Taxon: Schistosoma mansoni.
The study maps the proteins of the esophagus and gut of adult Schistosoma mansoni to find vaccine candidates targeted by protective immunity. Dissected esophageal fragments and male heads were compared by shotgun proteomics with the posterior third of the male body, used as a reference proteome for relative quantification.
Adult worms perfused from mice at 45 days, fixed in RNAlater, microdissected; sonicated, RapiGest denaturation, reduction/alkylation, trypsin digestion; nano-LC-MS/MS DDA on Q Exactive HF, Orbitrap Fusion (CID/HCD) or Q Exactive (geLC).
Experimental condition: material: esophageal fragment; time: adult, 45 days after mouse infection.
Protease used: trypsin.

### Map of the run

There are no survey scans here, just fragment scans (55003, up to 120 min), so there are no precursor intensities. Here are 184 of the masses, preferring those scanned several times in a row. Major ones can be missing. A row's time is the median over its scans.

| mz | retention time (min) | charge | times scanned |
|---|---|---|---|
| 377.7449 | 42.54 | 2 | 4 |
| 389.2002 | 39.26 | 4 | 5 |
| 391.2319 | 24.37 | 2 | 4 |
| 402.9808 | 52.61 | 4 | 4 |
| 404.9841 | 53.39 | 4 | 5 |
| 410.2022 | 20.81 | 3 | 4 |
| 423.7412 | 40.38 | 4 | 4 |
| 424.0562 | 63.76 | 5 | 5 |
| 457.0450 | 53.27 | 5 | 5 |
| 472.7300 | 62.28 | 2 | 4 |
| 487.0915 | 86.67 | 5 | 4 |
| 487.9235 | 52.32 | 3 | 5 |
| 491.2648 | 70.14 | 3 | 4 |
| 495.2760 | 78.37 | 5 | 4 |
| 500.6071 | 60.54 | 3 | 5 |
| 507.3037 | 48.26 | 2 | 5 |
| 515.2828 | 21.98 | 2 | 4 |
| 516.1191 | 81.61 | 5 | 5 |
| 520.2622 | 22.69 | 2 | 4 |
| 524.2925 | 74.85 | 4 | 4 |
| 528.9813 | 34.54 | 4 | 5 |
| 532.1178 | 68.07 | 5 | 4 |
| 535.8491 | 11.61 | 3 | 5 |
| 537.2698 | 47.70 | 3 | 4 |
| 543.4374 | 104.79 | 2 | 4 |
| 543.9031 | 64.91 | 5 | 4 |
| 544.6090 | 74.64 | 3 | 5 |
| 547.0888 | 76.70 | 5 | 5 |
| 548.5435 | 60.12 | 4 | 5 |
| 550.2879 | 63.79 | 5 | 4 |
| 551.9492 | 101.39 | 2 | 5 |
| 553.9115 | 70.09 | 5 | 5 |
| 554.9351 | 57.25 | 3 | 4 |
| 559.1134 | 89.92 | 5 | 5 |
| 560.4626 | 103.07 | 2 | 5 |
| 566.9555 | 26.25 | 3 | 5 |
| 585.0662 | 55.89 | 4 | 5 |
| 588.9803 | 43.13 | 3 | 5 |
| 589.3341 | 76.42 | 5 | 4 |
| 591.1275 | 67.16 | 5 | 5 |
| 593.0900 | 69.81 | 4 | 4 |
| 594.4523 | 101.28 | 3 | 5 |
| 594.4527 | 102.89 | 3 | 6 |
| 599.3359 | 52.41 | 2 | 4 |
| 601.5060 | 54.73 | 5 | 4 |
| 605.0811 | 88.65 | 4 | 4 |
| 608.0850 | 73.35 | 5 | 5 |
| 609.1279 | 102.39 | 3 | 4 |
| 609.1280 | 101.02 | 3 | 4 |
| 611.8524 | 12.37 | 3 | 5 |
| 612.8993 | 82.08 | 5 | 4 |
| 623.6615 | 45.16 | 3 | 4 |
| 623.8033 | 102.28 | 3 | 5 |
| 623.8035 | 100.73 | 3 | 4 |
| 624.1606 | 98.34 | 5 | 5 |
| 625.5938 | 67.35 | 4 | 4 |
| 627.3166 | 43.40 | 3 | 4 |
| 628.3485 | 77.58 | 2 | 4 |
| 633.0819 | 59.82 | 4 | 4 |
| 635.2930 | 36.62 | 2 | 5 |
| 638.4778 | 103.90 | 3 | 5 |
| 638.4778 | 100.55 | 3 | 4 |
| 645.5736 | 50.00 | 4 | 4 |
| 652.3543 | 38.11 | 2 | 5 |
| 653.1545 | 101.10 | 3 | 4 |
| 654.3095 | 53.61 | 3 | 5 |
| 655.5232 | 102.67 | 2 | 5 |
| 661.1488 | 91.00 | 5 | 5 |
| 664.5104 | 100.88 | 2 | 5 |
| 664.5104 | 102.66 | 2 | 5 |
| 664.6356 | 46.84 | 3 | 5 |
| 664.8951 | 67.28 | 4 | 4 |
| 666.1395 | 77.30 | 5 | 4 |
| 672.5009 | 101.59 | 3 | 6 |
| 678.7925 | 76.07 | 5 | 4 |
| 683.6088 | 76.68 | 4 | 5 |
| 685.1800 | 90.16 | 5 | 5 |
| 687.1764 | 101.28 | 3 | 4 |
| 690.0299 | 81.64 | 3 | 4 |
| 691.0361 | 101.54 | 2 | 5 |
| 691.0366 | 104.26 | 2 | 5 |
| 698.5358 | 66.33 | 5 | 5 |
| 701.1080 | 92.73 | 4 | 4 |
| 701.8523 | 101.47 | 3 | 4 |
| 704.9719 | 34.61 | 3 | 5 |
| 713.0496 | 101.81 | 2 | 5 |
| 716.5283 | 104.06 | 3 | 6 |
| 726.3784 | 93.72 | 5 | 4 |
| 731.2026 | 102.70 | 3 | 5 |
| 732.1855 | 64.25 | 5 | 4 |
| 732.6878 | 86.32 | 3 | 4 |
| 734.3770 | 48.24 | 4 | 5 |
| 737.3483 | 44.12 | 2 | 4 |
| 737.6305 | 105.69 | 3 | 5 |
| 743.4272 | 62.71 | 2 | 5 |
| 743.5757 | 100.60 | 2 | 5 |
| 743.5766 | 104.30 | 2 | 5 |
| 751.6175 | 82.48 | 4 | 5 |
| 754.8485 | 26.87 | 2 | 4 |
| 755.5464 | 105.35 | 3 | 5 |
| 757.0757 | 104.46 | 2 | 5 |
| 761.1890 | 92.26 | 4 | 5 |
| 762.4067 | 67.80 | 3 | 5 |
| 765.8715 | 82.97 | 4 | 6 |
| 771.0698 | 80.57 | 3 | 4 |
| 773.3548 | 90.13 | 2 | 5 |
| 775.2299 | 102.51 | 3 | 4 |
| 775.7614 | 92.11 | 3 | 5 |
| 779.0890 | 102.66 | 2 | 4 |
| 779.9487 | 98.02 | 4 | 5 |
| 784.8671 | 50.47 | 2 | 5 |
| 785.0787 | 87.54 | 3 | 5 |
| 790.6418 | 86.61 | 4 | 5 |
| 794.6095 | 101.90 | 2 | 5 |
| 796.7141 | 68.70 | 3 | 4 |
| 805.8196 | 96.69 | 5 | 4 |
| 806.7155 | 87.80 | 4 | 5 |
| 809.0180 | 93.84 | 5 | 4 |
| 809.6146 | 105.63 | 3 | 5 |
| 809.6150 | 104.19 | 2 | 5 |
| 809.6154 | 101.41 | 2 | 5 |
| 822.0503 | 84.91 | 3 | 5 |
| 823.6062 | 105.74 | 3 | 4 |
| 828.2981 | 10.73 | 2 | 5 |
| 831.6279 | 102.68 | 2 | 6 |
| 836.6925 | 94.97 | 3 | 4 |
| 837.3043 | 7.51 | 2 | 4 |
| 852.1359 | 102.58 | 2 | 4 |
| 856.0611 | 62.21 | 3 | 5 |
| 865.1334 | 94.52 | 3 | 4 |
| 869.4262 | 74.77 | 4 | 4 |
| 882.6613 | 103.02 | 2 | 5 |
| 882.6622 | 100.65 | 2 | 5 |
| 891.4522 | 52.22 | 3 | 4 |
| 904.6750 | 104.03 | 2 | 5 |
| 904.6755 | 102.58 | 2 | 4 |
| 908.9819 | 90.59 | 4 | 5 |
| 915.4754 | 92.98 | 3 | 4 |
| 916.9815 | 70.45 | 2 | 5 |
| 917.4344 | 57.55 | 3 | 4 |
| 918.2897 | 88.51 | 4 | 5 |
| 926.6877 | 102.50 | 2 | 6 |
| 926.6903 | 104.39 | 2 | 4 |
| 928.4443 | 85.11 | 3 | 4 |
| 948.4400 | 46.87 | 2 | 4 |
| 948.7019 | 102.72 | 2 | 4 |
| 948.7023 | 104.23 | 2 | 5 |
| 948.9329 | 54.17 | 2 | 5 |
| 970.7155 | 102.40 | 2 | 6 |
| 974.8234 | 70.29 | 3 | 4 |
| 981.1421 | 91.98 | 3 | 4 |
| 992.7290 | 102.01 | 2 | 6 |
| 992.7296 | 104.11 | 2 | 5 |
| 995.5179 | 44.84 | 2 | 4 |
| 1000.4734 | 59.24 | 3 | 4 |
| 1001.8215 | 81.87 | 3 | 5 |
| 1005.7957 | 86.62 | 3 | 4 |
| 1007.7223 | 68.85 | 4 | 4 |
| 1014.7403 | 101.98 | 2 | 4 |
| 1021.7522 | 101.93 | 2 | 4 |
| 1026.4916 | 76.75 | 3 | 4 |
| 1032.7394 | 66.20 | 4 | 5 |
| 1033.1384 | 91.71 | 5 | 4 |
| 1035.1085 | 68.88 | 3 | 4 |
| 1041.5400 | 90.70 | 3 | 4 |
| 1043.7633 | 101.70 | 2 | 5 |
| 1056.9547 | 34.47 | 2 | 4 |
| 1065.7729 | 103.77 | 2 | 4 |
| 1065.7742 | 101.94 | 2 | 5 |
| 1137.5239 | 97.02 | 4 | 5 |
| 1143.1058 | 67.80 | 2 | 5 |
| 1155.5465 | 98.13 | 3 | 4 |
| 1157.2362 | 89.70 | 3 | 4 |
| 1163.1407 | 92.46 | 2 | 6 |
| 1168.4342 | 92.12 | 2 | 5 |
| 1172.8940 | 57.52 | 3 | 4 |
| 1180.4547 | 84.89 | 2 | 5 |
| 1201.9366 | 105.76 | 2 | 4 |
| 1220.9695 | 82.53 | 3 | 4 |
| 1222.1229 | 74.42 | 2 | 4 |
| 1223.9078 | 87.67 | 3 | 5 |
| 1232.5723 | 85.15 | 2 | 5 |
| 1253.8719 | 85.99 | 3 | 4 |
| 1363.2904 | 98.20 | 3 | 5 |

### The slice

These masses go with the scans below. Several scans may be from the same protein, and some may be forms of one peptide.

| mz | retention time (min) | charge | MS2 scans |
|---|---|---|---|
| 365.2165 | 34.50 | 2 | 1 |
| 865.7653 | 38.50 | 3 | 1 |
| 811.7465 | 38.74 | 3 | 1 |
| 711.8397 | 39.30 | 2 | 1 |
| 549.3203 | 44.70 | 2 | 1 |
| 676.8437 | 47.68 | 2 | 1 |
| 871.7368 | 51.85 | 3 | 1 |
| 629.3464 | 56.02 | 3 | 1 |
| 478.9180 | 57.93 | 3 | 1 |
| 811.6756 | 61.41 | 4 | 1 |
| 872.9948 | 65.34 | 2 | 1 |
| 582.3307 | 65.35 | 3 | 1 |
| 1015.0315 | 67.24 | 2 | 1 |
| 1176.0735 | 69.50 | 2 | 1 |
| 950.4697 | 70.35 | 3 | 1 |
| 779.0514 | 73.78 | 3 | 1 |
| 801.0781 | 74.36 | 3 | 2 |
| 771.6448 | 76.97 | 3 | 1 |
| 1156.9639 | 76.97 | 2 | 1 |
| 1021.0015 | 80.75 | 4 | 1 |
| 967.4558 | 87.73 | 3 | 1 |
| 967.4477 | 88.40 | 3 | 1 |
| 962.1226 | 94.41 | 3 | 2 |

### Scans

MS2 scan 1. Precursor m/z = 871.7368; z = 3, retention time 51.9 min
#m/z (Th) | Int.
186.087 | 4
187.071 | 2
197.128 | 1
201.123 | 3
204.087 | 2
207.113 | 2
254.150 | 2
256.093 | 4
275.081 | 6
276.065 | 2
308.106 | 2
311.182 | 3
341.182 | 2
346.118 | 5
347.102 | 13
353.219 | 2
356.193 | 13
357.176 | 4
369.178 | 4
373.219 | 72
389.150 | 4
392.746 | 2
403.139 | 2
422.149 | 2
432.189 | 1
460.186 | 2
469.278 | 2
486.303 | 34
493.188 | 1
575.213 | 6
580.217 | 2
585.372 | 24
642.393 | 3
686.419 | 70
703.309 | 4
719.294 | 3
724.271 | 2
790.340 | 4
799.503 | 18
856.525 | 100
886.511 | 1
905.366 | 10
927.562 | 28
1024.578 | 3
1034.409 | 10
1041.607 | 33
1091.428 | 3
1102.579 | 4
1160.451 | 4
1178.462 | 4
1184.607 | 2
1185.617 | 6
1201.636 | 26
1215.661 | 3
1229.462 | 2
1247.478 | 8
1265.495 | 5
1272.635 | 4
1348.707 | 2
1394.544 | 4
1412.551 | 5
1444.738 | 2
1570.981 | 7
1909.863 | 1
Best hit: ADC[Carbamidomethyl]LDKSDEGSSFC[Carbamidomethyl]NAGLTVIPTR (confidence 99%)
Fragment assignments: 856.525 y8; 373.219 y3; 686.419 y6; 486.303 y4; 1041.607 y10; 927.562 y9; 1201.636 y11; 585.372 y5; 799.503 y7; 347.102 b3; 356.193 y3-NH3; 1034.409 b9; 905.366 b8; 1247.478 b12-H2O; 575.213 b5; 275.081 internal-C[Carbamidomethyl]N; 346.118 internal-C[Carbamidomethyl]NA; 1412.551 b13; 1265.495 b12; 1178.462 b11; 1394.544 b13-H2O; 186.087 internal-NA; 1160.451 b11-H2O; 790.340 b7; 389.150 internal-DC[Carbamidomethyl]L; 703.309 b6; 1091.428 b10; 1024.578 y10-NH3; 187.071 b2; 460.186 b4; 276.065 internal-DC[Carbamidomethyl]; 469.278 y4-NH3; 308.106 internal-FC[Carbamidomethyl]; 403.139 internal-C[Carbamidomethyl]NAG; 422.149 internal-FC[Carbamidomethyl]N; 1348.707 y12; 1184.607 y11-NH3; 493.188 internal-FC[Carbamidomethyl]NA; 432.189 a4
Probably mixed in: SLVNDLTDKNNLLER [z=2] - 201.123 b2; 886.511 y7; 1102.579 y9; 1215.661 y10; 1444.738 y12

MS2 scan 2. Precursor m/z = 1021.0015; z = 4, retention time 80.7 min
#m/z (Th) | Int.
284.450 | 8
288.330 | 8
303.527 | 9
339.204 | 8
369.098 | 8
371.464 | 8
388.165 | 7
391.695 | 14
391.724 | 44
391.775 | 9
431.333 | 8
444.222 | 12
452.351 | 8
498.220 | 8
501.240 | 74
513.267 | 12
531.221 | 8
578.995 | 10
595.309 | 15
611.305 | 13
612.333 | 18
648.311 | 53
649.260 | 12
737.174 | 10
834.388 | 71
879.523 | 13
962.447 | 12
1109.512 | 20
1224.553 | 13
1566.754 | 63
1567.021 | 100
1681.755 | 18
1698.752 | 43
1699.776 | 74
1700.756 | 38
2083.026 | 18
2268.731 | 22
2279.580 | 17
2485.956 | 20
Best hit: GNVLEVLETGDILQEC[Carbamidomethyl]QVVSAKPSQYNFQWFGPDGR (confidence 90%)
Fragment assignments: 501.240 y5; 834.388 y7; 648.311 y6; 1698.752 y14; 1109.512 y9; 612.333 b6; 1681.755 y14-NH3; 595.309 b6-NH3; 444.222 y4; 513.267 b5; 962.447 y8; 531.221 internal-LQEC[Carbamidomethyl]; 388.165 internal-C[Carbamidomethyl]QV

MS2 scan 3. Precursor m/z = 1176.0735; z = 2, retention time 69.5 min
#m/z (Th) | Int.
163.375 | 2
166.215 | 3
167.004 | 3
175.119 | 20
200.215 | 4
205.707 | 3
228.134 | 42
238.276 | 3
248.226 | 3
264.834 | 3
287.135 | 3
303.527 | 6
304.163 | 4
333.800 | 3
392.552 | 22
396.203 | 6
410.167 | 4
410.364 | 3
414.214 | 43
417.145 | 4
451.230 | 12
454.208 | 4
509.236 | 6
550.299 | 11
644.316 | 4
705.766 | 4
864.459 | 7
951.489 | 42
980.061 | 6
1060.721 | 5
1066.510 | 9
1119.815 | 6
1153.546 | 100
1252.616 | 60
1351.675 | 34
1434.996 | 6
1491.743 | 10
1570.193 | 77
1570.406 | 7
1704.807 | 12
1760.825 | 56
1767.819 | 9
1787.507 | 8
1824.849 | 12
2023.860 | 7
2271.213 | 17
Best hit: INWLGPDGM[Oxidation]VVSDSSNIVFER (confidence 99%)
Fragment assignments: 1153.546 y10; 1252.616 y11; 414.214 b3; 951.489 y8; 228.134 b2; 1351.675 y12; 175.119 y1; 451.230 y3; 1824.849 y17; 550.299 y4; 1491.743 y14-CH4SO; 1767.819 y16; 1066.510 y9; 864.459 y7; 396.203 b3-H2O; 304.163 y2; 417.145 internal-PDGM[Oxidation]; 287.135 y2-NH3

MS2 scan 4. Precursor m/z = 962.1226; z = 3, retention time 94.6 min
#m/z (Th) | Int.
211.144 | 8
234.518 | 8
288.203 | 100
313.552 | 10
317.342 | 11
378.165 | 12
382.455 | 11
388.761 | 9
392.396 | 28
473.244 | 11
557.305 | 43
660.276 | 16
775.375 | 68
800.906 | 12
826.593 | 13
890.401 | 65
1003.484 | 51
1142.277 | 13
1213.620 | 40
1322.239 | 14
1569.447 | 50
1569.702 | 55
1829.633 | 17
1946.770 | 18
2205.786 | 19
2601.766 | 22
Best hit: ETFIYQWLDTEMNPILDSMGPDLR (confidence 90%)
Fragment assignments: 288.203 y2; 775.375 y7; 890.401 y8; 1003.484 y9; 557.305 y5; 1213.620 y11; 378.165 b3; 211.144 internal-PI

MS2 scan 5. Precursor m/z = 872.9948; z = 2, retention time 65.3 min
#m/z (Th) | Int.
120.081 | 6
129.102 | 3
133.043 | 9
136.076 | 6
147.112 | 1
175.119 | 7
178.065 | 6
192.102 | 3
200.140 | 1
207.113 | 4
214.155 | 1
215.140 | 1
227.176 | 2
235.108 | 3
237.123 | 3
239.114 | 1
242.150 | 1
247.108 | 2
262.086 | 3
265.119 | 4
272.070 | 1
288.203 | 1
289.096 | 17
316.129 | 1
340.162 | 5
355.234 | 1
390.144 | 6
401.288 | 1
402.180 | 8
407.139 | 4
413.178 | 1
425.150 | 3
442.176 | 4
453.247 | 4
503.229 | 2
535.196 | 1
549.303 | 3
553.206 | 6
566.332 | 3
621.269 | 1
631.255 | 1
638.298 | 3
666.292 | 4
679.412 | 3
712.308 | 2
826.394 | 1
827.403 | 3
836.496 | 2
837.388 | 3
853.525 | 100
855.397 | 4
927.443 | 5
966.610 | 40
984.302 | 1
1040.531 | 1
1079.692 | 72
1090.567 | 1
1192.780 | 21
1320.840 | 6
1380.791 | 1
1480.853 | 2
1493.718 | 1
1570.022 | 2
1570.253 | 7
Best hit: YTC[Carbamidomethyl]QILLPNQIILR (confidence 99%)
Fragment assignments: 853.525 y7; 1079.692 y9; 966.610 y8; 1192.780 y10; 289.096 internal-C[Carbamidomethyl]Q; 133.043 C(cam) immonium; 402.180 internal-C[Carbamidomethyl]QI; 175.119 y1; 553.206 b4; 1320.840 y11; 136.076 Y immonium; 390.144 internal-TC[Carbamidomethyl]Q; 340.162 internal-PNQ; 407.139 b3-H2O; 666.292 b5; 453.247 internal-LPNQ; 265.119 b2; 638.298 a5; 679.412 internal-PNQIIL; 237.123 a2; 425.150 b3; 566.332 internal-PNQII; 262.086 internal-TC[Carbamidomethyl]; 503.229 internal-TC[Carbamidomethyl]QI; 836.496 y7-NH3; 1480.853 y12; 247.108 b2-H2O; 227.176 internal-IL; 288.203 y2; 242.150 internal-QI; 535.196 b4-H2O; 401.288 y3; 355.234 internal-QIL; 214.155 internal-QI-CO

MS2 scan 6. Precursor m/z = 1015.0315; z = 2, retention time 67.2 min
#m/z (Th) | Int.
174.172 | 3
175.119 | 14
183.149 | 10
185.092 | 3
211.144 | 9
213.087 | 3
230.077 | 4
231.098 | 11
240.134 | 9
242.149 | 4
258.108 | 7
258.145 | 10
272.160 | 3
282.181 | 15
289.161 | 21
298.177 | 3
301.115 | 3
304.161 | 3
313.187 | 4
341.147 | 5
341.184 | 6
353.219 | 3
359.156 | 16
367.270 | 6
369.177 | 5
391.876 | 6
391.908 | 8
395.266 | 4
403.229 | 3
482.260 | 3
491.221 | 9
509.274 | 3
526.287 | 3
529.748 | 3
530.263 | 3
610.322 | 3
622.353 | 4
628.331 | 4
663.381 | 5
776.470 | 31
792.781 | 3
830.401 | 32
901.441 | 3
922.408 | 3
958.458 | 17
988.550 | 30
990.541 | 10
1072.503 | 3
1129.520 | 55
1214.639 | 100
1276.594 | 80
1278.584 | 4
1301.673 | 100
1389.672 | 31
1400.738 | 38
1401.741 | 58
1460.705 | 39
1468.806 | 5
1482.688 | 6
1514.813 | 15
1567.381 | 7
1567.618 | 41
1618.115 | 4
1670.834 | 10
Best hit: TGLSPIAIFGNGAPIESDNR (confidence 90%)
Fragment assignments: 1276.594 y12; 1129.520 y11; 1460.705 y14; 830.401 y7; 1389.672 y13; 289.161 y2; 958.458 y9; 282.181 internal-PIA; 175.119 y1; 258.145 internal-GLS; 1670.834 y16; 240.134 internal-GLS-H2O; 491.221 y4; 341.184 b4-H2O; 395.266 internal-PIAI; 622.353 b7-H2O; 1072.503 y10; 298.177 internal-LSP; 272.160 b3; 901.441 y8

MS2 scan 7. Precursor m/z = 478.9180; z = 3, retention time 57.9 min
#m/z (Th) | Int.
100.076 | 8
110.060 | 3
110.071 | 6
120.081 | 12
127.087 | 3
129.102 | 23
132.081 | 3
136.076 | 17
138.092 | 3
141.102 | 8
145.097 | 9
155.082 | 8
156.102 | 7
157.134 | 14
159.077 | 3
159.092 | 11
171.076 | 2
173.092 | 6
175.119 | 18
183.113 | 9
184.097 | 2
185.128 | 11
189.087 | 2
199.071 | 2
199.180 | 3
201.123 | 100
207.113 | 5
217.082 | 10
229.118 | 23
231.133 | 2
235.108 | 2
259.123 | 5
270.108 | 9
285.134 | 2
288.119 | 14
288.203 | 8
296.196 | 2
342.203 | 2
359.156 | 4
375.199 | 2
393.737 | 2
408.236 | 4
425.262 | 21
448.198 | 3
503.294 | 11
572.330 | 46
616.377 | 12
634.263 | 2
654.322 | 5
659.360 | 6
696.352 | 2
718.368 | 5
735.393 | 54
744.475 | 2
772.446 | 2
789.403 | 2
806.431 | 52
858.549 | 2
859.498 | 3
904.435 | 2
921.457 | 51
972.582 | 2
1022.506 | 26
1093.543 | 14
Best hit: DLIATDAYFHIR (confidence 99%)
Fragment assignments: 201.123 a2; 735.393 y5; 806.431 y6; 921.457 y7; 572.330 y4; 1022.506 y8; 229.118 b2; 425.262 y3; 175.119 y1; 136.076 Y immonium; 1093.543 y9; 157.134 internal-IA-CO; 288.119 internal-ATD; 120.081 F immonium; 185.128 internal-IA; 217.082 internal-TD; 270.108 internal-ATD-H2O; 145.097 internal-AT-CO; 288.203 y2; 155.082 internal-AT-H2O; 173.092 internal-AT; 110.071 H immonium; 207.113 internal-AY-CO; 718.368 y5-NH3; 359.156 internal-ATDA; 408.236 y3-NH3; 448.198 internal-YFH; 342.203 b3; 285.134 internal-FH; 789.403 y6-NH3; 904.435 y7-NH3; 189.087 internal-TD-CO; 235.108 internal-AY; 199.071 internal-TD-H2O

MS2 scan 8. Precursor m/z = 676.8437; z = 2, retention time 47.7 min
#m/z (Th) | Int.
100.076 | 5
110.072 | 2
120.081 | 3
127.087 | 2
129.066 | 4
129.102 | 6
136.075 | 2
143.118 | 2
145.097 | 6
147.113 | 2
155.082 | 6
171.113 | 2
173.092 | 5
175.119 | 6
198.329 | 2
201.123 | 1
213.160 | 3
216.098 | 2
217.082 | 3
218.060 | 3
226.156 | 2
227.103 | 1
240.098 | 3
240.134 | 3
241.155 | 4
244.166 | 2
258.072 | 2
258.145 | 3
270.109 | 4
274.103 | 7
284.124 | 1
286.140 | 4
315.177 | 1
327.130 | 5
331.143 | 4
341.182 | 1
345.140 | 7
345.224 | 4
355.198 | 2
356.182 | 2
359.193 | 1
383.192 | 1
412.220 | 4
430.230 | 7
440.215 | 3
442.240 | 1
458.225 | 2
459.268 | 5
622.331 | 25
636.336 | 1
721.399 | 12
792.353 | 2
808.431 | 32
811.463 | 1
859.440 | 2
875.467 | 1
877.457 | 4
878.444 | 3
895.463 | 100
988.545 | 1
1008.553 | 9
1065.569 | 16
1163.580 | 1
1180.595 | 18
Best hit: ATDGLSSVYNGLR (confidence 99%)
Fragment assignments: 895.463 y8; 808.431 y7; 622.331 y5; 1180.595 y11; 1065.569 y10; 721.399 y6; 1008.553 y9; 274.103 internal-TDG; 430.230 a5; 345.140 b4; 155.082 b2-H2O; 175.119 y1; 145.097 a2; 327.130 b4-H2O; 173.092 b2; 459.268 y4; 270.109 b3-H2O; 345.224 y3; 286.140 internal-DGL; 877.457 y8-H2O; 258.145 internal-GLS; 878.444 y8-NH3; 240.134 internal-GLS-H2O; 440.215 b5-H2O; 217.082 internal-TD; 171.113 internal-GL; 136.075 Y immonium; 143.118 internal-GL-CO; 458.225 b5; 442.240 y4-NH3; 201.123 internal-LS

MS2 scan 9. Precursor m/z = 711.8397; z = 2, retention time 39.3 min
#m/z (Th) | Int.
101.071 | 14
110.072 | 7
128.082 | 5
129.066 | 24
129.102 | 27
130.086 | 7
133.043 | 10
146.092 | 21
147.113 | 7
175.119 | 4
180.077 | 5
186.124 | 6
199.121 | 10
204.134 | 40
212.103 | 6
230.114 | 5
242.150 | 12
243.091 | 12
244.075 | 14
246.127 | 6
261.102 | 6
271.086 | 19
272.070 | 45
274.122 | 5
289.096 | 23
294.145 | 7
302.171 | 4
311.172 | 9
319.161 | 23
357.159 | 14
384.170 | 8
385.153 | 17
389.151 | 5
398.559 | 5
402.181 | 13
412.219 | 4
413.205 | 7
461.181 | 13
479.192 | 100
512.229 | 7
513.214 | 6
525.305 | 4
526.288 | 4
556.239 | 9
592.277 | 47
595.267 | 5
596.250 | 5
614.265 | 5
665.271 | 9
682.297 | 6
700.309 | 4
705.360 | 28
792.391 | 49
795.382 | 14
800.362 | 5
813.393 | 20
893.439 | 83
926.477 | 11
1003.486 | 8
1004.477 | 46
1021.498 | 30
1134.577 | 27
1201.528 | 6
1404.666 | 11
Best hit: QC[Carbamidomethyl]IQTSLIC[Carbamidomethyl]DGK (confidence 99%)
Fragment assignments: 479.192 y4; 893.439 y8; 792.391 y7; 592.277 y5; 1004.477 y9-NH3; 272.070 b2-NH3; 204.134 y2; 1021.498 y9; 705.360 y6; 1134.577 y10; 129.102 y1-H2O; 289.096 b2; 319.161 y3; 813.393 b7-H2O; 271.086 b2-H2O; 385.153 b3-NH3; 101.071 a1; 402.181 b3; 461.181 y4-H2O; 242.150 internal-IQ; 926.477 b8-H2O; 133.043 C(cam) immonium; 384.170 b3-H2O; 1003.486 y9-H2O; 512.229 b4-H2O; 147.113 y1; 130.086 y1-NH3; 246.127 internal-C[Carbamidomethyl]I-CO; 1201.528 b10-H2O; 513.214 b4-NH3; 212.103 internal-QT-H2O; 261.102 a2; 186.124 y2-H2O; 274.122 internal-C[Carbamidomethyl]I; 230.114 internal-QT; 389.151 internal-IC[Carbamidomethyl]D; 614.265 b5-NH3; 700.309 b6-H2O; 302.171 internal-TSL

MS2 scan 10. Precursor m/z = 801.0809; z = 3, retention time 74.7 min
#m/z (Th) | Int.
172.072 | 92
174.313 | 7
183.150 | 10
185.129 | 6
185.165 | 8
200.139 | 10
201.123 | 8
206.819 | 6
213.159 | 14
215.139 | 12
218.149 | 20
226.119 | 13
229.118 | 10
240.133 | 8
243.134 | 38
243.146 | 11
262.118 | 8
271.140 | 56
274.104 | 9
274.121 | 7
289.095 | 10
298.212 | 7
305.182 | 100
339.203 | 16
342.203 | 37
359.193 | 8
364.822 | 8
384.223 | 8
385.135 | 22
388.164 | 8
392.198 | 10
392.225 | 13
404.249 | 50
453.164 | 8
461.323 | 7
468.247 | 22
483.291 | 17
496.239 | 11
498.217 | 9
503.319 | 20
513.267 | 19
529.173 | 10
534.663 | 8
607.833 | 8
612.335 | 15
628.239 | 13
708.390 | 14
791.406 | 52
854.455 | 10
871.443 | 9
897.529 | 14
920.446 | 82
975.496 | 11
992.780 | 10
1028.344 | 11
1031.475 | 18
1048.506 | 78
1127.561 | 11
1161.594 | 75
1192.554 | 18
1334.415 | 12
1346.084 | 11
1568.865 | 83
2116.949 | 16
Best hit: GNVLEVLETGDILQEC[Carbamidomethyl]QVVSAK (confidence 99%)
Fragment assignments: 305.182 y3; 172.072 b2; 920.446 y8; 1048.506 y9; 1161.594 y10; 271.140 b3; 791.406 y7; 404.249 y4; 243.134 internal-LE; 342.203 internal-VLE; 218.149 y2; 503.319 y5; 513.267 b5; 1031.475 y9-NH3; 612.335 b6; 213.159 internal-VL; 708.390 b7-NH3; 215.139 internal-LE-CO; 243.146 a3; 496.239 b5-NH3; 1127.561 b11; 289.095 internal-C[Carbamidomethyl]Q; 229.118 internal-EV; 200.139 y2-H2O; 854.455 b8; 274.104 internal-TGD; 201.123 y2-NH3; 388.164 internal-C[Carbamidomethyl]QV; 185.165 internal-VL-CO; 384.223 b4

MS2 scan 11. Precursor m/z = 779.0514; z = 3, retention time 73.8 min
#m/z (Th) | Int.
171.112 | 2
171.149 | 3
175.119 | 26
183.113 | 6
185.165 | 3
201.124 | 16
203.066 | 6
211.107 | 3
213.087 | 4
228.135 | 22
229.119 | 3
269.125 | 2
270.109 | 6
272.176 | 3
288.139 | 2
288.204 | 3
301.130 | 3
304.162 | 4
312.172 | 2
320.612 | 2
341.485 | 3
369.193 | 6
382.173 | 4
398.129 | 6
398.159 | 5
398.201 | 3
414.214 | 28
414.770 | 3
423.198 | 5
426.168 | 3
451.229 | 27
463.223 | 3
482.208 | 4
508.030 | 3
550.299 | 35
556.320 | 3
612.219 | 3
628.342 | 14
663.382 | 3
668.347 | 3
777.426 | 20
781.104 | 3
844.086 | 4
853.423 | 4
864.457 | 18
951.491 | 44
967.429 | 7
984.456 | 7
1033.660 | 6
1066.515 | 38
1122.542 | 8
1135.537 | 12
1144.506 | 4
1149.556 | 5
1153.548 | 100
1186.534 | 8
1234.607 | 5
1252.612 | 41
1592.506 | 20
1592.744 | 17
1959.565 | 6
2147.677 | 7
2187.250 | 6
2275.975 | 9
Compared with scan 3, this peptide measures about 16.00 Da lighter. Recurring here: that scan's y2, y3, y4, y7, y8, y9, y10 and y11.
Best hit: INWLGPDGMVVSDSSNIVFER (confidence 99%)
Fragment assignments: 1153.548 y10; 951.491 y8; 1252.612 y11; 1066.515 y9; 550.299 y4; 414.214 b3; 451.229 y3; 175.119 y1; 228.135 b2; 777.426 y6; 864.457 y7; 1135.537 y10-H2O; 967.429 b9-NH3; 984.456 b9; 270.109 internal-GPD; 203.066 internal-SD; 1234.607 y11-H2O; 853.423 b8; 213.087 internal-PD; 304.162 y2; 663.382 y5; 301.130 internal-NW; 211.107 b2-NH3; 171.112 internal-LG; 288.139 internal-GMV

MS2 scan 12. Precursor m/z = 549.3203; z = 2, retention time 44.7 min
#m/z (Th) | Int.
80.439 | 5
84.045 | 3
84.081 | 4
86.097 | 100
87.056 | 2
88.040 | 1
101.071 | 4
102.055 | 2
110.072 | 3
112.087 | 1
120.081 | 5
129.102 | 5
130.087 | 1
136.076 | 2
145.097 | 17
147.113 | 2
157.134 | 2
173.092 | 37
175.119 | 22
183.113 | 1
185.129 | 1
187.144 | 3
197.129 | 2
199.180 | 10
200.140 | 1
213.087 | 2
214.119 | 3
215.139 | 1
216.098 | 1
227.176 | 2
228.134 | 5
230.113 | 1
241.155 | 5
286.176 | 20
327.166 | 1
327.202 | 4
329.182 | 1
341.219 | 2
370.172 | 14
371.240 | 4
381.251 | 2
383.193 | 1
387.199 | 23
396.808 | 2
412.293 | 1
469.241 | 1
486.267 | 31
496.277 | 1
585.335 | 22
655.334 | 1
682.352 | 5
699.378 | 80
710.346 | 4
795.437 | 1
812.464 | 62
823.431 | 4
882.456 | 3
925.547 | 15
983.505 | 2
Best hit: TAIINVVPDR (confidence 99%)
Fragment assignments: 86.097 L/I immonium; 699.378 y6; 812.464 y7; 173.092 b2; 486.267 y4; 387.199 y3; 585.335 y5; 175.119 y1; 286.176 b3; 145.097 a2; 925.547 y8; 370.172 y3-NH3; 199.180 internal-II-CO; 682.352 y6-NH3; 228.134 internal-IN; 327.202 internal-INV; 214.119 internal-NV; 381.251 b4-H2O; 87.056 N immonium; 227.176 internal-II; 341.219 internal-IIN; 157.134 internal-AI-CO; 213.087 internal-PD; 197.129 internal-VP; 469.241 y4-NH3; 496.277 b5-NH3; 200.140 internal-IN-CO; 795.437 y7-NH3; 88.040 D immonium; 185.129 internal-AI; 112.087 R-NH3 immonium

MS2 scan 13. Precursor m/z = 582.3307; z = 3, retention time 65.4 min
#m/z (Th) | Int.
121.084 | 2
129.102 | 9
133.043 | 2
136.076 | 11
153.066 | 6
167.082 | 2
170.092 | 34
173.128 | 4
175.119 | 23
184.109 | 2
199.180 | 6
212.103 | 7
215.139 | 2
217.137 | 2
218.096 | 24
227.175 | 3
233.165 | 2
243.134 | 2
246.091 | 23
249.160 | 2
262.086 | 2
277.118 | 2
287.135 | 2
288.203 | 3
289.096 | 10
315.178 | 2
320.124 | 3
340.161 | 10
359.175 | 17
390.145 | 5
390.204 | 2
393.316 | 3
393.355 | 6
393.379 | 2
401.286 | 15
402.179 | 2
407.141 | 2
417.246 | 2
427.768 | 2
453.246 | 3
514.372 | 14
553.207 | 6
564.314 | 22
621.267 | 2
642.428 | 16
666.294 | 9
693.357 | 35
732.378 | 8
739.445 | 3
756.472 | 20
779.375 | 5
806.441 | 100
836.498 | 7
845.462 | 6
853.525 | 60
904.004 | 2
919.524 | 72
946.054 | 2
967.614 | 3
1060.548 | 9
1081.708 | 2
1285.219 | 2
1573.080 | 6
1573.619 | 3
The same neutral mass as scan 5, at another charge and at about the same time. The peaks in common include that scan's b4, b5, y1, y2, y3 and y7.
Best hit: YTC[Carbamidomethyl]QILLPNQIILR (confidence 99%)
Fragment assignments: 853.525 y7; 175.119 y1; 756.472 y6; 642.428 y5; 401.286 y3; 514.372 y4; 136.076 Y immonium; 340.161 internal-PNQ; 666.294 b5; 836.498 y7-NH3; 553.207 b4; 390.145 internal-TC[Carbamidomethyl]Q; 779.375 b6; 739.445 y6-NH3; 453.246 internal-LPNQ; 288.203 y2; 407.141 b3-H2O; 402.179 internal-C[Carbamidomethyl]QI; 133.043 C(cam) immonium

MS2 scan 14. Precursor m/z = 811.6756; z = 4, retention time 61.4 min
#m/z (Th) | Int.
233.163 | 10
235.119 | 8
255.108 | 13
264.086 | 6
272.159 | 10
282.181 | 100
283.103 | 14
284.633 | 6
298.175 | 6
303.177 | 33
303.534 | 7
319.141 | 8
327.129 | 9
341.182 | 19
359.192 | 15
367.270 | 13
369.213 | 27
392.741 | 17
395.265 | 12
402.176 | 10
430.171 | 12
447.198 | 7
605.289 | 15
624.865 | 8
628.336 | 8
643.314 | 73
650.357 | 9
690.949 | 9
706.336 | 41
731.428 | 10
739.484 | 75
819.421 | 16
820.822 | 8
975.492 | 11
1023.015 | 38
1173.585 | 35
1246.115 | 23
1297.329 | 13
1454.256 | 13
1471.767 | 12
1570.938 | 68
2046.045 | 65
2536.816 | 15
Best hit: TGLSPIAIFGNGAPIESDNRFTITKPNEQR (confidence 60%) or another sequence or form (confidence 40%)
Fragment assignments: 282.181 internal-PIA; 643.314 y5; 1023.015 y17 2+; 303.177 y2; 369.213 internal-SPIA; 1246.115 y22 2+; 341.182 b4-H2O; 359.192 b4; 395.265 internal-PIAI; 272.159 b3; 319.141 internal-FGN; 298.175 internal-LSP

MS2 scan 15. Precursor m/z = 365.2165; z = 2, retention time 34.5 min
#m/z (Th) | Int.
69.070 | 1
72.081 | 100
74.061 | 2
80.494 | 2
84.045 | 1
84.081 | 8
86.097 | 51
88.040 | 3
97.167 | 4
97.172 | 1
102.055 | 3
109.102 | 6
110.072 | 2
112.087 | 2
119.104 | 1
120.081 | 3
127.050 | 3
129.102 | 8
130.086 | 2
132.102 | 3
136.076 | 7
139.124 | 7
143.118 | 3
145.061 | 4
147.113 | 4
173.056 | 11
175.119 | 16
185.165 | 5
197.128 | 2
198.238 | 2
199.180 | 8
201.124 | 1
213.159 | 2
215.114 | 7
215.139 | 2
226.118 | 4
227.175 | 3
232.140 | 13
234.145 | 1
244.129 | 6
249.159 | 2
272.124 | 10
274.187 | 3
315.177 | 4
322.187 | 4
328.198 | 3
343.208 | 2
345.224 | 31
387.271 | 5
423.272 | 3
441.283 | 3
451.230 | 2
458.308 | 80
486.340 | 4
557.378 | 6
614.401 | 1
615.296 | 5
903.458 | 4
Best hit: DGVLIGR (confidence 99%)
Fragment assignments: 72.081 V immonium; 458.308 y4; 86.097 L/I immonium; 345.224 y3; 175.119 y1; 232.140 y2; 173.056 b2; 272.124 b3; 199.180 internal-LI-CO; 215.114 y2-NH3; 244.129 a3; 557.378 y5; 185.165 internal-VL-CO; 145.061 a2; 88.040 a1; 328.198 y3-NH3; 441.283 y4-NH3; 227.175 internal-LI; 112.087 R-NH3 immonium; 213.159 internal-VL; 614.401 y6

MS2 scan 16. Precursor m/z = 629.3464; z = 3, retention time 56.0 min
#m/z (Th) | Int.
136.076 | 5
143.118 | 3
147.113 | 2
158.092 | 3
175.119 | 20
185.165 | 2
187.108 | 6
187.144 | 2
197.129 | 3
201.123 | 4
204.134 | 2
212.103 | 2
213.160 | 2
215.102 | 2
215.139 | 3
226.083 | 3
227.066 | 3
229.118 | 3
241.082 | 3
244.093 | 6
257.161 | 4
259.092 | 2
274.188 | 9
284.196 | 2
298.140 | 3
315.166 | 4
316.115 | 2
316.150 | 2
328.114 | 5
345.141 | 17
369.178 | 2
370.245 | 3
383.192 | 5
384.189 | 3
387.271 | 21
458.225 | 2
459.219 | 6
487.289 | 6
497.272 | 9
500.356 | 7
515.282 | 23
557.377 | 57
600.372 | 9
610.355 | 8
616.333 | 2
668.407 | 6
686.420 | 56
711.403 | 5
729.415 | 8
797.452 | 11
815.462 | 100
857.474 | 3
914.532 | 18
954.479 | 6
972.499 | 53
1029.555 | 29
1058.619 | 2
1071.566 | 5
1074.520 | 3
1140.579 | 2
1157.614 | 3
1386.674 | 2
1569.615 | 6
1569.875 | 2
Best hit: KADSIITQDVEEGILVR (confidence 99%)
Fragment assignments: 815.462 y7; 557.377 y5; 686.420 y6; 972.499 b9; 1029.555 y9; 515.282 b5; 387.271 y3; 175.119 y1; 914.532 y8; 345.141 internal-TQD; 797.452 y7-H2O; 274.188 y2; 497.272 b5-H2O; 729.415 b7; 610.355 b6-H2O; 500.356 y4; 187.108 internal-DV-CO; 487.289 a5; 244.093 internal-QD; 668.407 y6-H2O; 1071.566 b10; 711.403 b7-H2O; 315.166 b3; 257.161 y2-NH3; 201.123 internal-SI; 370.245 y3-NH3; 241.082 internal-EE-H2O; 857.474 b8; 1157.614 y10; 298.140 b3-NH3; 158.092 y1-NH3; 229.118 internal-VE; 197.129 internal-IT-H2O; 215.139 internal-IT; 384.189 b4-H2O; 458.225 internal-ITQD; 259.092 internal-EE; 215.102 internal-DV; 316.150 internal-DSI; 187.144 internal-IT-CO; 316.115 internal-EEG; 185.165 internal-LV-CO; 1386.674 b13; 213.160 internal-LV; 284.196 internal-GIL; 1140.579 y10-NH3

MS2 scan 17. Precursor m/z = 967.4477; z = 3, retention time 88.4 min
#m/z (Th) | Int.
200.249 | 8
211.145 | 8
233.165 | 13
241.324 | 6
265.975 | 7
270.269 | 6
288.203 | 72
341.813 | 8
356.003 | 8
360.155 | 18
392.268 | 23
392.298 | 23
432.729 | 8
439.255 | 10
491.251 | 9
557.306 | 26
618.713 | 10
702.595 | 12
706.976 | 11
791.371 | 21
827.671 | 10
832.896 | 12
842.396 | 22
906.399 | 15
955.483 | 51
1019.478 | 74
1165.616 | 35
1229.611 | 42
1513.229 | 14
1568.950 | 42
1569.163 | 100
Against scan 4, this peptide measures about 15.98 Da heavier. The peaks in common include that scan's y2 and y5. Moved by the same mass: that scan's y9 to 1019.478, y11 to 1229.611.
Best hit: ETFIYQWLDTEMNPILDSM[Oxidation]GPDLR (confidence 90%)
Fragment assignments: 1019.478 y9; 288.203 y2; 955.483 y9-CH4SO; 1229.611 y11; 1165.616 y11-CH4SO; 557.306 y5; 842.396 y8-CH4SO; 791.371 y7; 360.155 b3-H2O; 906.399 y8; 439.255 internal-PILD; 491.251 b4

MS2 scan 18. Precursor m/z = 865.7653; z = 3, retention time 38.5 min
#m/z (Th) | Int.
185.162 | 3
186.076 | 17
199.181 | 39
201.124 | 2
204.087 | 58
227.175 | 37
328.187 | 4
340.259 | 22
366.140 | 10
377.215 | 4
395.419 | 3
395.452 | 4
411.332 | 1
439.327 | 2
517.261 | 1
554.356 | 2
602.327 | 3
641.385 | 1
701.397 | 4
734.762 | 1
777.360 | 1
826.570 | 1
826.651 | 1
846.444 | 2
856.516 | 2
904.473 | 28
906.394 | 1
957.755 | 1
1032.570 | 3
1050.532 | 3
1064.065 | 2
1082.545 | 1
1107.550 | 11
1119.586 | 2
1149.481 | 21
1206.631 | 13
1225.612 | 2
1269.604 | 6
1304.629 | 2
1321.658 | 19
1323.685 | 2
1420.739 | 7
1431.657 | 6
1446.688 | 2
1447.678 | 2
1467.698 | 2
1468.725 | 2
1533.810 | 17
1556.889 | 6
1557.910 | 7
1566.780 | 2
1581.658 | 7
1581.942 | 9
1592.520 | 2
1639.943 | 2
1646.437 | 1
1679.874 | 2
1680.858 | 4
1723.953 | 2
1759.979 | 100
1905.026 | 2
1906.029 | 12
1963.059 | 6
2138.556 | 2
Best hit: IILVDSSKPN[Glycan:HexNAc2Hex3Fuc1]LTTR (confidence 90%)
Fragment assignments: 1759.979 Y1; 204.087 ox HexNAc; 199.181 a2; 227.175 b2; 340.259 b3; 186.076 ox HexNAc-H2O; 1906.029 Y1+Fuc; 366.140 ox HexHexNAc; 1963.059 Y2; 1556.889 Y0; 701.397 y6; 377.215 y3; 328.187 internal-LVD; 856.516 b8; 439.327 b4; 554.356 b5; 411.332 a4; 641.385 b6

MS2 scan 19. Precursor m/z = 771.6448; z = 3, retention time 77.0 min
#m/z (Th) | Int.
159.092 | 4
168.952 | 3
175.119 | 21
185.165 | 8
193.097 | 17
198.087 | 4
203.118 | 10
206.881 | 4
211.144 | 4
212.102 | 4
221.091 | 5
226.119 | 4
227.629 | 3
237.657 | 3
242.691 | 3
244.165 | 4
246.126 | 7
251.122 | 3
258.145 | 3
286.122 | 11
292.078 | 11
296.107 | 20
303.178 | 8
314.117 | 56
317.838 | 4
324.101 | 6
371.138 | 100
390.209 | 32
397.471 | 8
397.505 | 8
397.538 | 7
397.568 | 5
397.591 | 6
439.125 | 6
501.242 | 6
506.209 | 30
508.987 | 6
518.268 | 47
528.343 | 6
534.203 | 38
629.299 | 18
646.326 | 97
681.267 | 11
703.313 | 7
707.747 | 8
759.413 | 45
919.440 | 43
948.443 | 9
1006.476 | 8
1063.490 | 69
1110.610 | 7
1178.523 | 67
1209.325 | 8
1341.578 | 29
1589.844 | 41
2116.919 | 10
Best hit: C[Pyro-carbamidomethyl]GLGYFMC[Carbamidomethyl]YDGSC[Carbamidomethyl]IQQSQR (confidence 70%) or another sequence or form (confidence 30%)
Fragment assignments: 371.138 b4; 646.326 y5; 1063.490 y9; 1178.523 y10; 314.117 b3; 518.268 y4; 759.413 y6; 919.440 y7; 534.203 b5; 390.209 y3; 506.209 a5; 1341.578 y11; 175.119 y1; 296.107 b3-H2O; 629.299 y5-NH3; 193.097 internal-GY-CO; 286.122 a3; 292.078 internal-MC[Carbamidomethyl]; 681.267 b6; 1006.476 y8; 303.178 y2; 501.242 y4-NH3; 439.125 internal-C[Carbamidomethyl]YD; 324.101 internal-C[Carbamidomethyl]Y; 221.091 internal-GY; 251.122 y4-NH3 2+

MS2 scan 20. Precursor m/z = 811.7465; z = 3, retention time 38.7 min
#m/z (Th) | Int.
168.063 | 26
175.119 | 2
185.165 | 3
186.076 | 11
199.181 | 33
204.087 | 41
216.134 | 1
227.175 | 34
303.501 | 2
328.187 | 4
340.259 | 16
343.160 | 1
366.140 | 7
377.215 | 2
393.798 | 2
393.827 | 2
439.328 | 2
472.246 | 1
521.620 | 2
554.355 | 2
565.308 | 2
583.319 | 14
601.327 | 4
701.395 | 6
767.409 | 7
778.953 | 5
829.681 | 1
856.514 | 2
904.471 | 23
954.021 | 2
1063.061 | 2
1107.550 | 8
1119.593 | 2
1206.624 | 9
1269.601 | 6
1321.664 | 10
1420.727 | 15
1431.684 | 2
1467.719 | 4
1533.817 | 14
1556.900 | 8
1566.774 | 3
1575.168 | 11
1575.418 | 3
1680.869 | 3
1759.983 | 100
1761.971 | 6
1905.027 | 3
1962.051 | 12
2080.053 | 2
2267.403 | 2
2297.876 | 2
Best hit: IILVDSSKPNLTTR plus an N-glycan near 876 Da; its composition is open (confidence 90%)
Fragment assignments: 1759.983 Y1; 204.087 ox HexNAc; 227.175 b2; 199.181 a2; 168.063 ox HexNAc-2H2O; 340.259 b3; 186.076 ox HexNAc-H2O; 1556.900 Y0; 366.140 ox HexHexNAc; 701.395 y6; 778.953 Y0 2+; 328.187 internal-LVD; 554.355 b5; 1063.061 Y3 2+; 175.119 y1; 439.328 b4; 377.215 y3; 856.514 b8; 216.134 internal-SK

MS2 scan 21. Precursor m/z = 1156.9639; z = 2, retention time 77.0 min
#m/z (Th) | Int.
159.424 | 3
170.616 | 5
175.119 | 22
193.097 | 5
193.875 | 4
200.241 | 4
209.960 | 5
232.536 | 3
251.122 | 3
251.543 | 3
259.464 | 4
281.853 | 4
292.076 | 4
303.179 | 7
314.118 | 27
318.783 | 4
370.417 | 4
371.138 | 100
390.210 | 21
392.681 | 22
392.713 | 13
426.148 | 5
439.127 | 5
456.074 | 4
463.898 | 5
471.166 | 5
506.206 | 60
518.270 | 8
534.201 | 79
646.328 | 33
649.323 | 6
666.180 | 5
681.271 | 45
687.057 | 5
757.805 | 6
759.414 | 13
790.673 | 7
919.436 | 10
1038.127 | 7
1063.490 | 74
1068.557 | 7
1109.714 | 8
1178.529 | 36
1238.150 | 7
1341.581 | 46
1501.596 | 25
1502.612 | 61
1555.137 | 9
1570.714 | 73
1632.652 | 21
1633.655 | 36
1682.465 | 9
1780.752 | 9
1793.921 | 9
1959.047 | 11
Best hit: C[Pyro-carbamidomethyl]GLGYFMC[Carbamidomethyl]YDGSC[Carbamidomethyl]IQQSQR (confidence 70%) or another sequence or form (confidence 30%)
Fragment assignments: 371.138 b4; 534.201 b5; 1063.490 y9; 506.206 a5; 1341.581 y11; 681.271 b6; 1178.529 y10; 1633.655 y13 M+1; 646.328 y5; 314.118 b3; 1501.596 y12; 175.119 y1; 1632.652 y13; 390.210 y3; 759.414 y6; 919.436 y7; 518.270 y4; 303.179 y2; 439.127 internal-C[Carbamidomethyl]YD; 292.076 internal-MC[Carbamidomethyl]

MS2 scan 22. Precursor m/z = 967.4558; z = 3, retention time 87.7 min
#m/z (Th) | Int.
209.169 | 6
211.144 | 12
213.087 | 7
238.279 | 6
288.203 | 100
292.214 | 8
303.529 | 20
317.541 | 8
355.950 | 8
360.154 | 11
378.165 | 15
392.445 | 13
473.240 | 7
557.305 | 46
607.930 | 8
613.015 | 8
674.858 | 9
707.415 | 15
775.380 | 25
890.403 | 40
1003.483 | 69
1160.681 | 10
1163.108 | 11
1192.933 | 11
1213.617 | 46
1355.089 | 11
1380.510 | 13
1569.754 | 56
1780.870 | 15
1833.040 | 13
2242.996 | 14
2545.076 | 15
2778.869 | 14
Relative to scan 4, this peptide measures about 16.00 Da heavier. Shared peaks include that scan's b3, y2, y5, y7, y8, y9 and y11.
Best hit: ETFIYQWLDTEM[Oxidation]NPILDSMGPDLR (confidence 90%)
Fragment assignments: 288.203 y2; 1003.483 y9; 1213.617 y11; 557.305 y5; 890.403 y8; 775.380 y7; 378.165 b3; 211.144 internal-PI; 360.154 b3-H2O; 473.240 b4-H2O; 213.087 b2-H2O

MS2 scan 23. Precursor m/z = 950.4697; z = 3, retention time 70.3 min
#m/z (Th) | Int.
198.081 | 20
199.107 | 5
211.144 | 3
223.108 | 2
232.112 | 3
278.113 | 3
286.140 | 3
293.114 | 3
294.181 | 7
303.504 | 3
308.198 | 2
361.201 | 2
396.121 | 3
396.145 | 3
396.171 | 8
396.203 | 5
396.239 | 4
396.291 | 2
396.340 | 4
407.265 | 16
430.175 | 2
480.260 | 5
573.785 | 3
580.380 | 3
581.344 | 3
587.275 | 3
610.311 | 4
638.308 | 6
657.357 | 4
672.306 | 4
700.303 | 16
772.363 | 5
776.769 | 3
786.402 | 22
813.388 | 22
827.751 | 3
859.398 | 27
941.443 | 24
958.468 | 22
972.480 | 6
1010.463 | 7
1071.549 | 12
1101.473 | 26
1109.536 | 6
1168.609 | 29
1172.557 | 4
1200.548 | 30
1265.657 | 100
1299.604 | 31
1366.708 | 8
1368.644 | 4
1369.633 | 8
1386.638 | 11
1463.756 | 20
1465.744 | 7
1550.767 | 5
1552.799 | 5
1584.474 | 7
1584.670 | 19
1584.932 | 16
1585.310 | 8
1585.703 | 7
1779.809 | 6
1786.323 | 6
Best hit: YNDAVHLQC[Carbamidomethyl]VVSPTPPLVSYEWFK (confidence 99%)
Fragment assignments: 1265.657 y10; 1299.604 b11; 1200.548 b10; 1168.609 y9; 859.398 y6; 1101.473 b9; 941.443 b8; 958.468 y7; 813.388 b7; 1463.756 y12; 700.303 b6; 407.265 internal-PPLV; 1071.549 y8; 1386.638 b12; 1366.708 y11; 1369.633 b12-NH3; 294.181 y2; 1550.767 y13; 199.107 internal-PT; 480.260 y3; 772.363 y5; 1368.644 b12-H2O; 1172.557 a10; 672.306 a6; 657.357 internal-PPLVSY; 278.113 b2; 286.140 internal-DAV; 211.144 internal-PL; 293.114 internal-YE; 308.198 internal-PPL

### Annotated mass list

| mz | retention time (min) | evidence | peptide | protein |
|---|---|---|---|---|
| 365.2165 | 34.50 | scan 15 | DGVLIGR | Basement membrane-specific heparan sulfate proteoglycan core protein (A0A5K4FGK9) |
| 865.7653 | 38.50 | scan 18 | IILVDSSKPN[Glycan:HexNAc2Hex3Fuc1]LTTR | Basement membrane-specific heparan sulfate proteoglycan core protein (A0A5K4FGK9) |
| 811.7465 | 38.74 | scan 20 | IILVDSSKPNLTTR, glycosylated (about 876 Da of glycan, composition uncertain) | Basement membrane-specific heparan sulfate proteoglycan core protein (A0A5K4FGK9) |
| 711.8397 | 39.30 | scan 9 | QC[Carbamidomethyl]IQTSLIC[Carbamidomethyl]DGK | Basement membrane-specific heparan sulfate proteoglycan core protein (A0A5K4FGK9) |
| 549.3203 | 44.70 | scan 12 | TAIINVVPDR | Basement membrane-specific heparan sulfate proteoglycan core protein (A0A5K4FGK9) |
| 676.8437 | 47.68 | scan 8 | ATDGLSSVYNGLR | Basement membrane-specific heparan sulfate proteoglycan core protein (A0A5K4FGK9) |
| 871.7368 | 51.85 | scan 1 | ADC[Carbamidomethyl]LDKSDEGSSFC[Carbamidomethyl]NAGLTVIPTR | Basement membrane-specific heparan sulfate proteoglycan core protein (A0A5K4FGK9) |
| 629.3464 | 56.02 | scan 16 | KADSIITQDVEEGILVR | Basement membrane-specific heparan sulfate proteoglycan core protein (A0A5K4FGK9) |
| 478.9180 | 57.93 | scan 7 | DLIATDAYFHIR | Basement membrane-specific heparan sulfate proteoglycan core protein (A0A5K4FGK9) |
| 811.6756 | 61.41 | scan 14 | TGLSPIAIFGNGAPIESDNRFTITKPNEQR (uncertain) | Basement membrane-specific heparan sulfate proteoglycan core protein (A0A5K4FGK9), if the peptide is right |
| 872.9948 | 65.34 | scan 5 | YTC[Carbamidomethyl]QILLPNQIILR | Basement membrane-specific heparan sulfate proteoglycan core protein (A0A5K4FGK9) |
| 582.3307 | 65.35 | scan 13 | YTC[Carbamidomethyl]QILLPNQIILR | Basement membrane-specific heparan sulfate proteoglycan core protein (A0A5K4FGK9) |
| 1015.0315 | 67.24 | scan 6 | TGLSPIAIFGNGAPIESDNR | Basement membrane-specific heparan sulfate proteoglycan core protein (A0A5K4FGK9) |
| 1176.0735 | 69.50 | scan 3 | INWLGPDGM[Oxidation]VVSDSSNIVFER | Basement membrane-specific heparan sulfate proteoglycan core protein (A0A5K4FGK9) |
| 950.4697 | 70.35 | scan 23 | YNDAVHLQC[Carbamidomethyl]VVSPTPPLVSYEWFK | Basement membrane-specific heparan sulfate proteoglycan core protein (A0A5K4FGK9) |
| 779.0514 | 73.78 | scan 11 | INWLGPDGMVVSDSSNIVFER | Basement membrane-specific heparan sulfate proteoglycan core protein (A0A5K4FGK9) |
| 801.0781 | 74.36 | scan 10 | GNVLEVLETGDILQEC[Carbamidomethyl]QVVSAK | Basement membrane-specific heparan sulfate proteoglycan core protein (A0A5K4FGK9) |
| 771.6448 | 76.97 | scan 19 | C[Pyro-carbamidomethyl]GLGYFMC[Carbamidomethyl]YDGSC[Carbamidomethyl]IQQSQR (uncertain) | Basement membrane-specific heparan sulfate proteoglycan core protein (A0A5K4FGK9), if the peptide is right |
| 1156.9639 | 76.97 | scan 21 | C[Pyro-carbamidomethyl]GLGYFMC[Carbamidomethyl]YDGSC[Carbamidomethyl]IQQSQR (uncertain) | Basement membrane-specific heparan sulfate proteoglycan core protein (A0A5K4FGK9), if the peptide is right |
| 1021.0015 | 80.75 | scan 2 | GNVLEVLETGDILQEC[Carbamidomethyl]QVVSAKPSQYNFQWFGPDGR | Basement membrane-specific heparan sulfate proteoglycan core protein (A0A5K4FGK9) |
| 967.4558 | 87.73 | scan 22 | ETFIYQWLDTEM[Oxidation]NPILDSMGPDLR | Basement membrane-specific heparan sulfate proteoglycan core protein (A0A5K4FGK9) |
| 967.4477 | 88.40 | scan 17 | ETFIYQWLDTEMNPILDSM[Oxidation]GPDLR | Basement membrane-specific heparan sulfate proteoglycan core protein (A0A5K4FGK9) |
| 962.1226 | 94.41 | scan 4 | ETFIYQWLDTEMNPILDSMGPDLR | Basement membrane-specific heparan sulfate proteoglycan core protein (A0A5K4FGK9) |

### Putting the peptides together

- Scans 1, 2, 3, 4, 5, 6, 7, 8, 9, 10, 11, 12, 13, 15, 16, 17, 18, 20, 22 and 23: 15 peptides of Basement membrane-specific heparan sulfate proteoglycan core protein (A0A5K4FGK9). These scans cover residues 58-69, 104-120, 204-239, 313-350, 426-446, 455-468, 502-532, 600-619, 634-646, 678-713 and 790-799 of its 2371 residues. Scans 14, 19 and 21 may belong here too.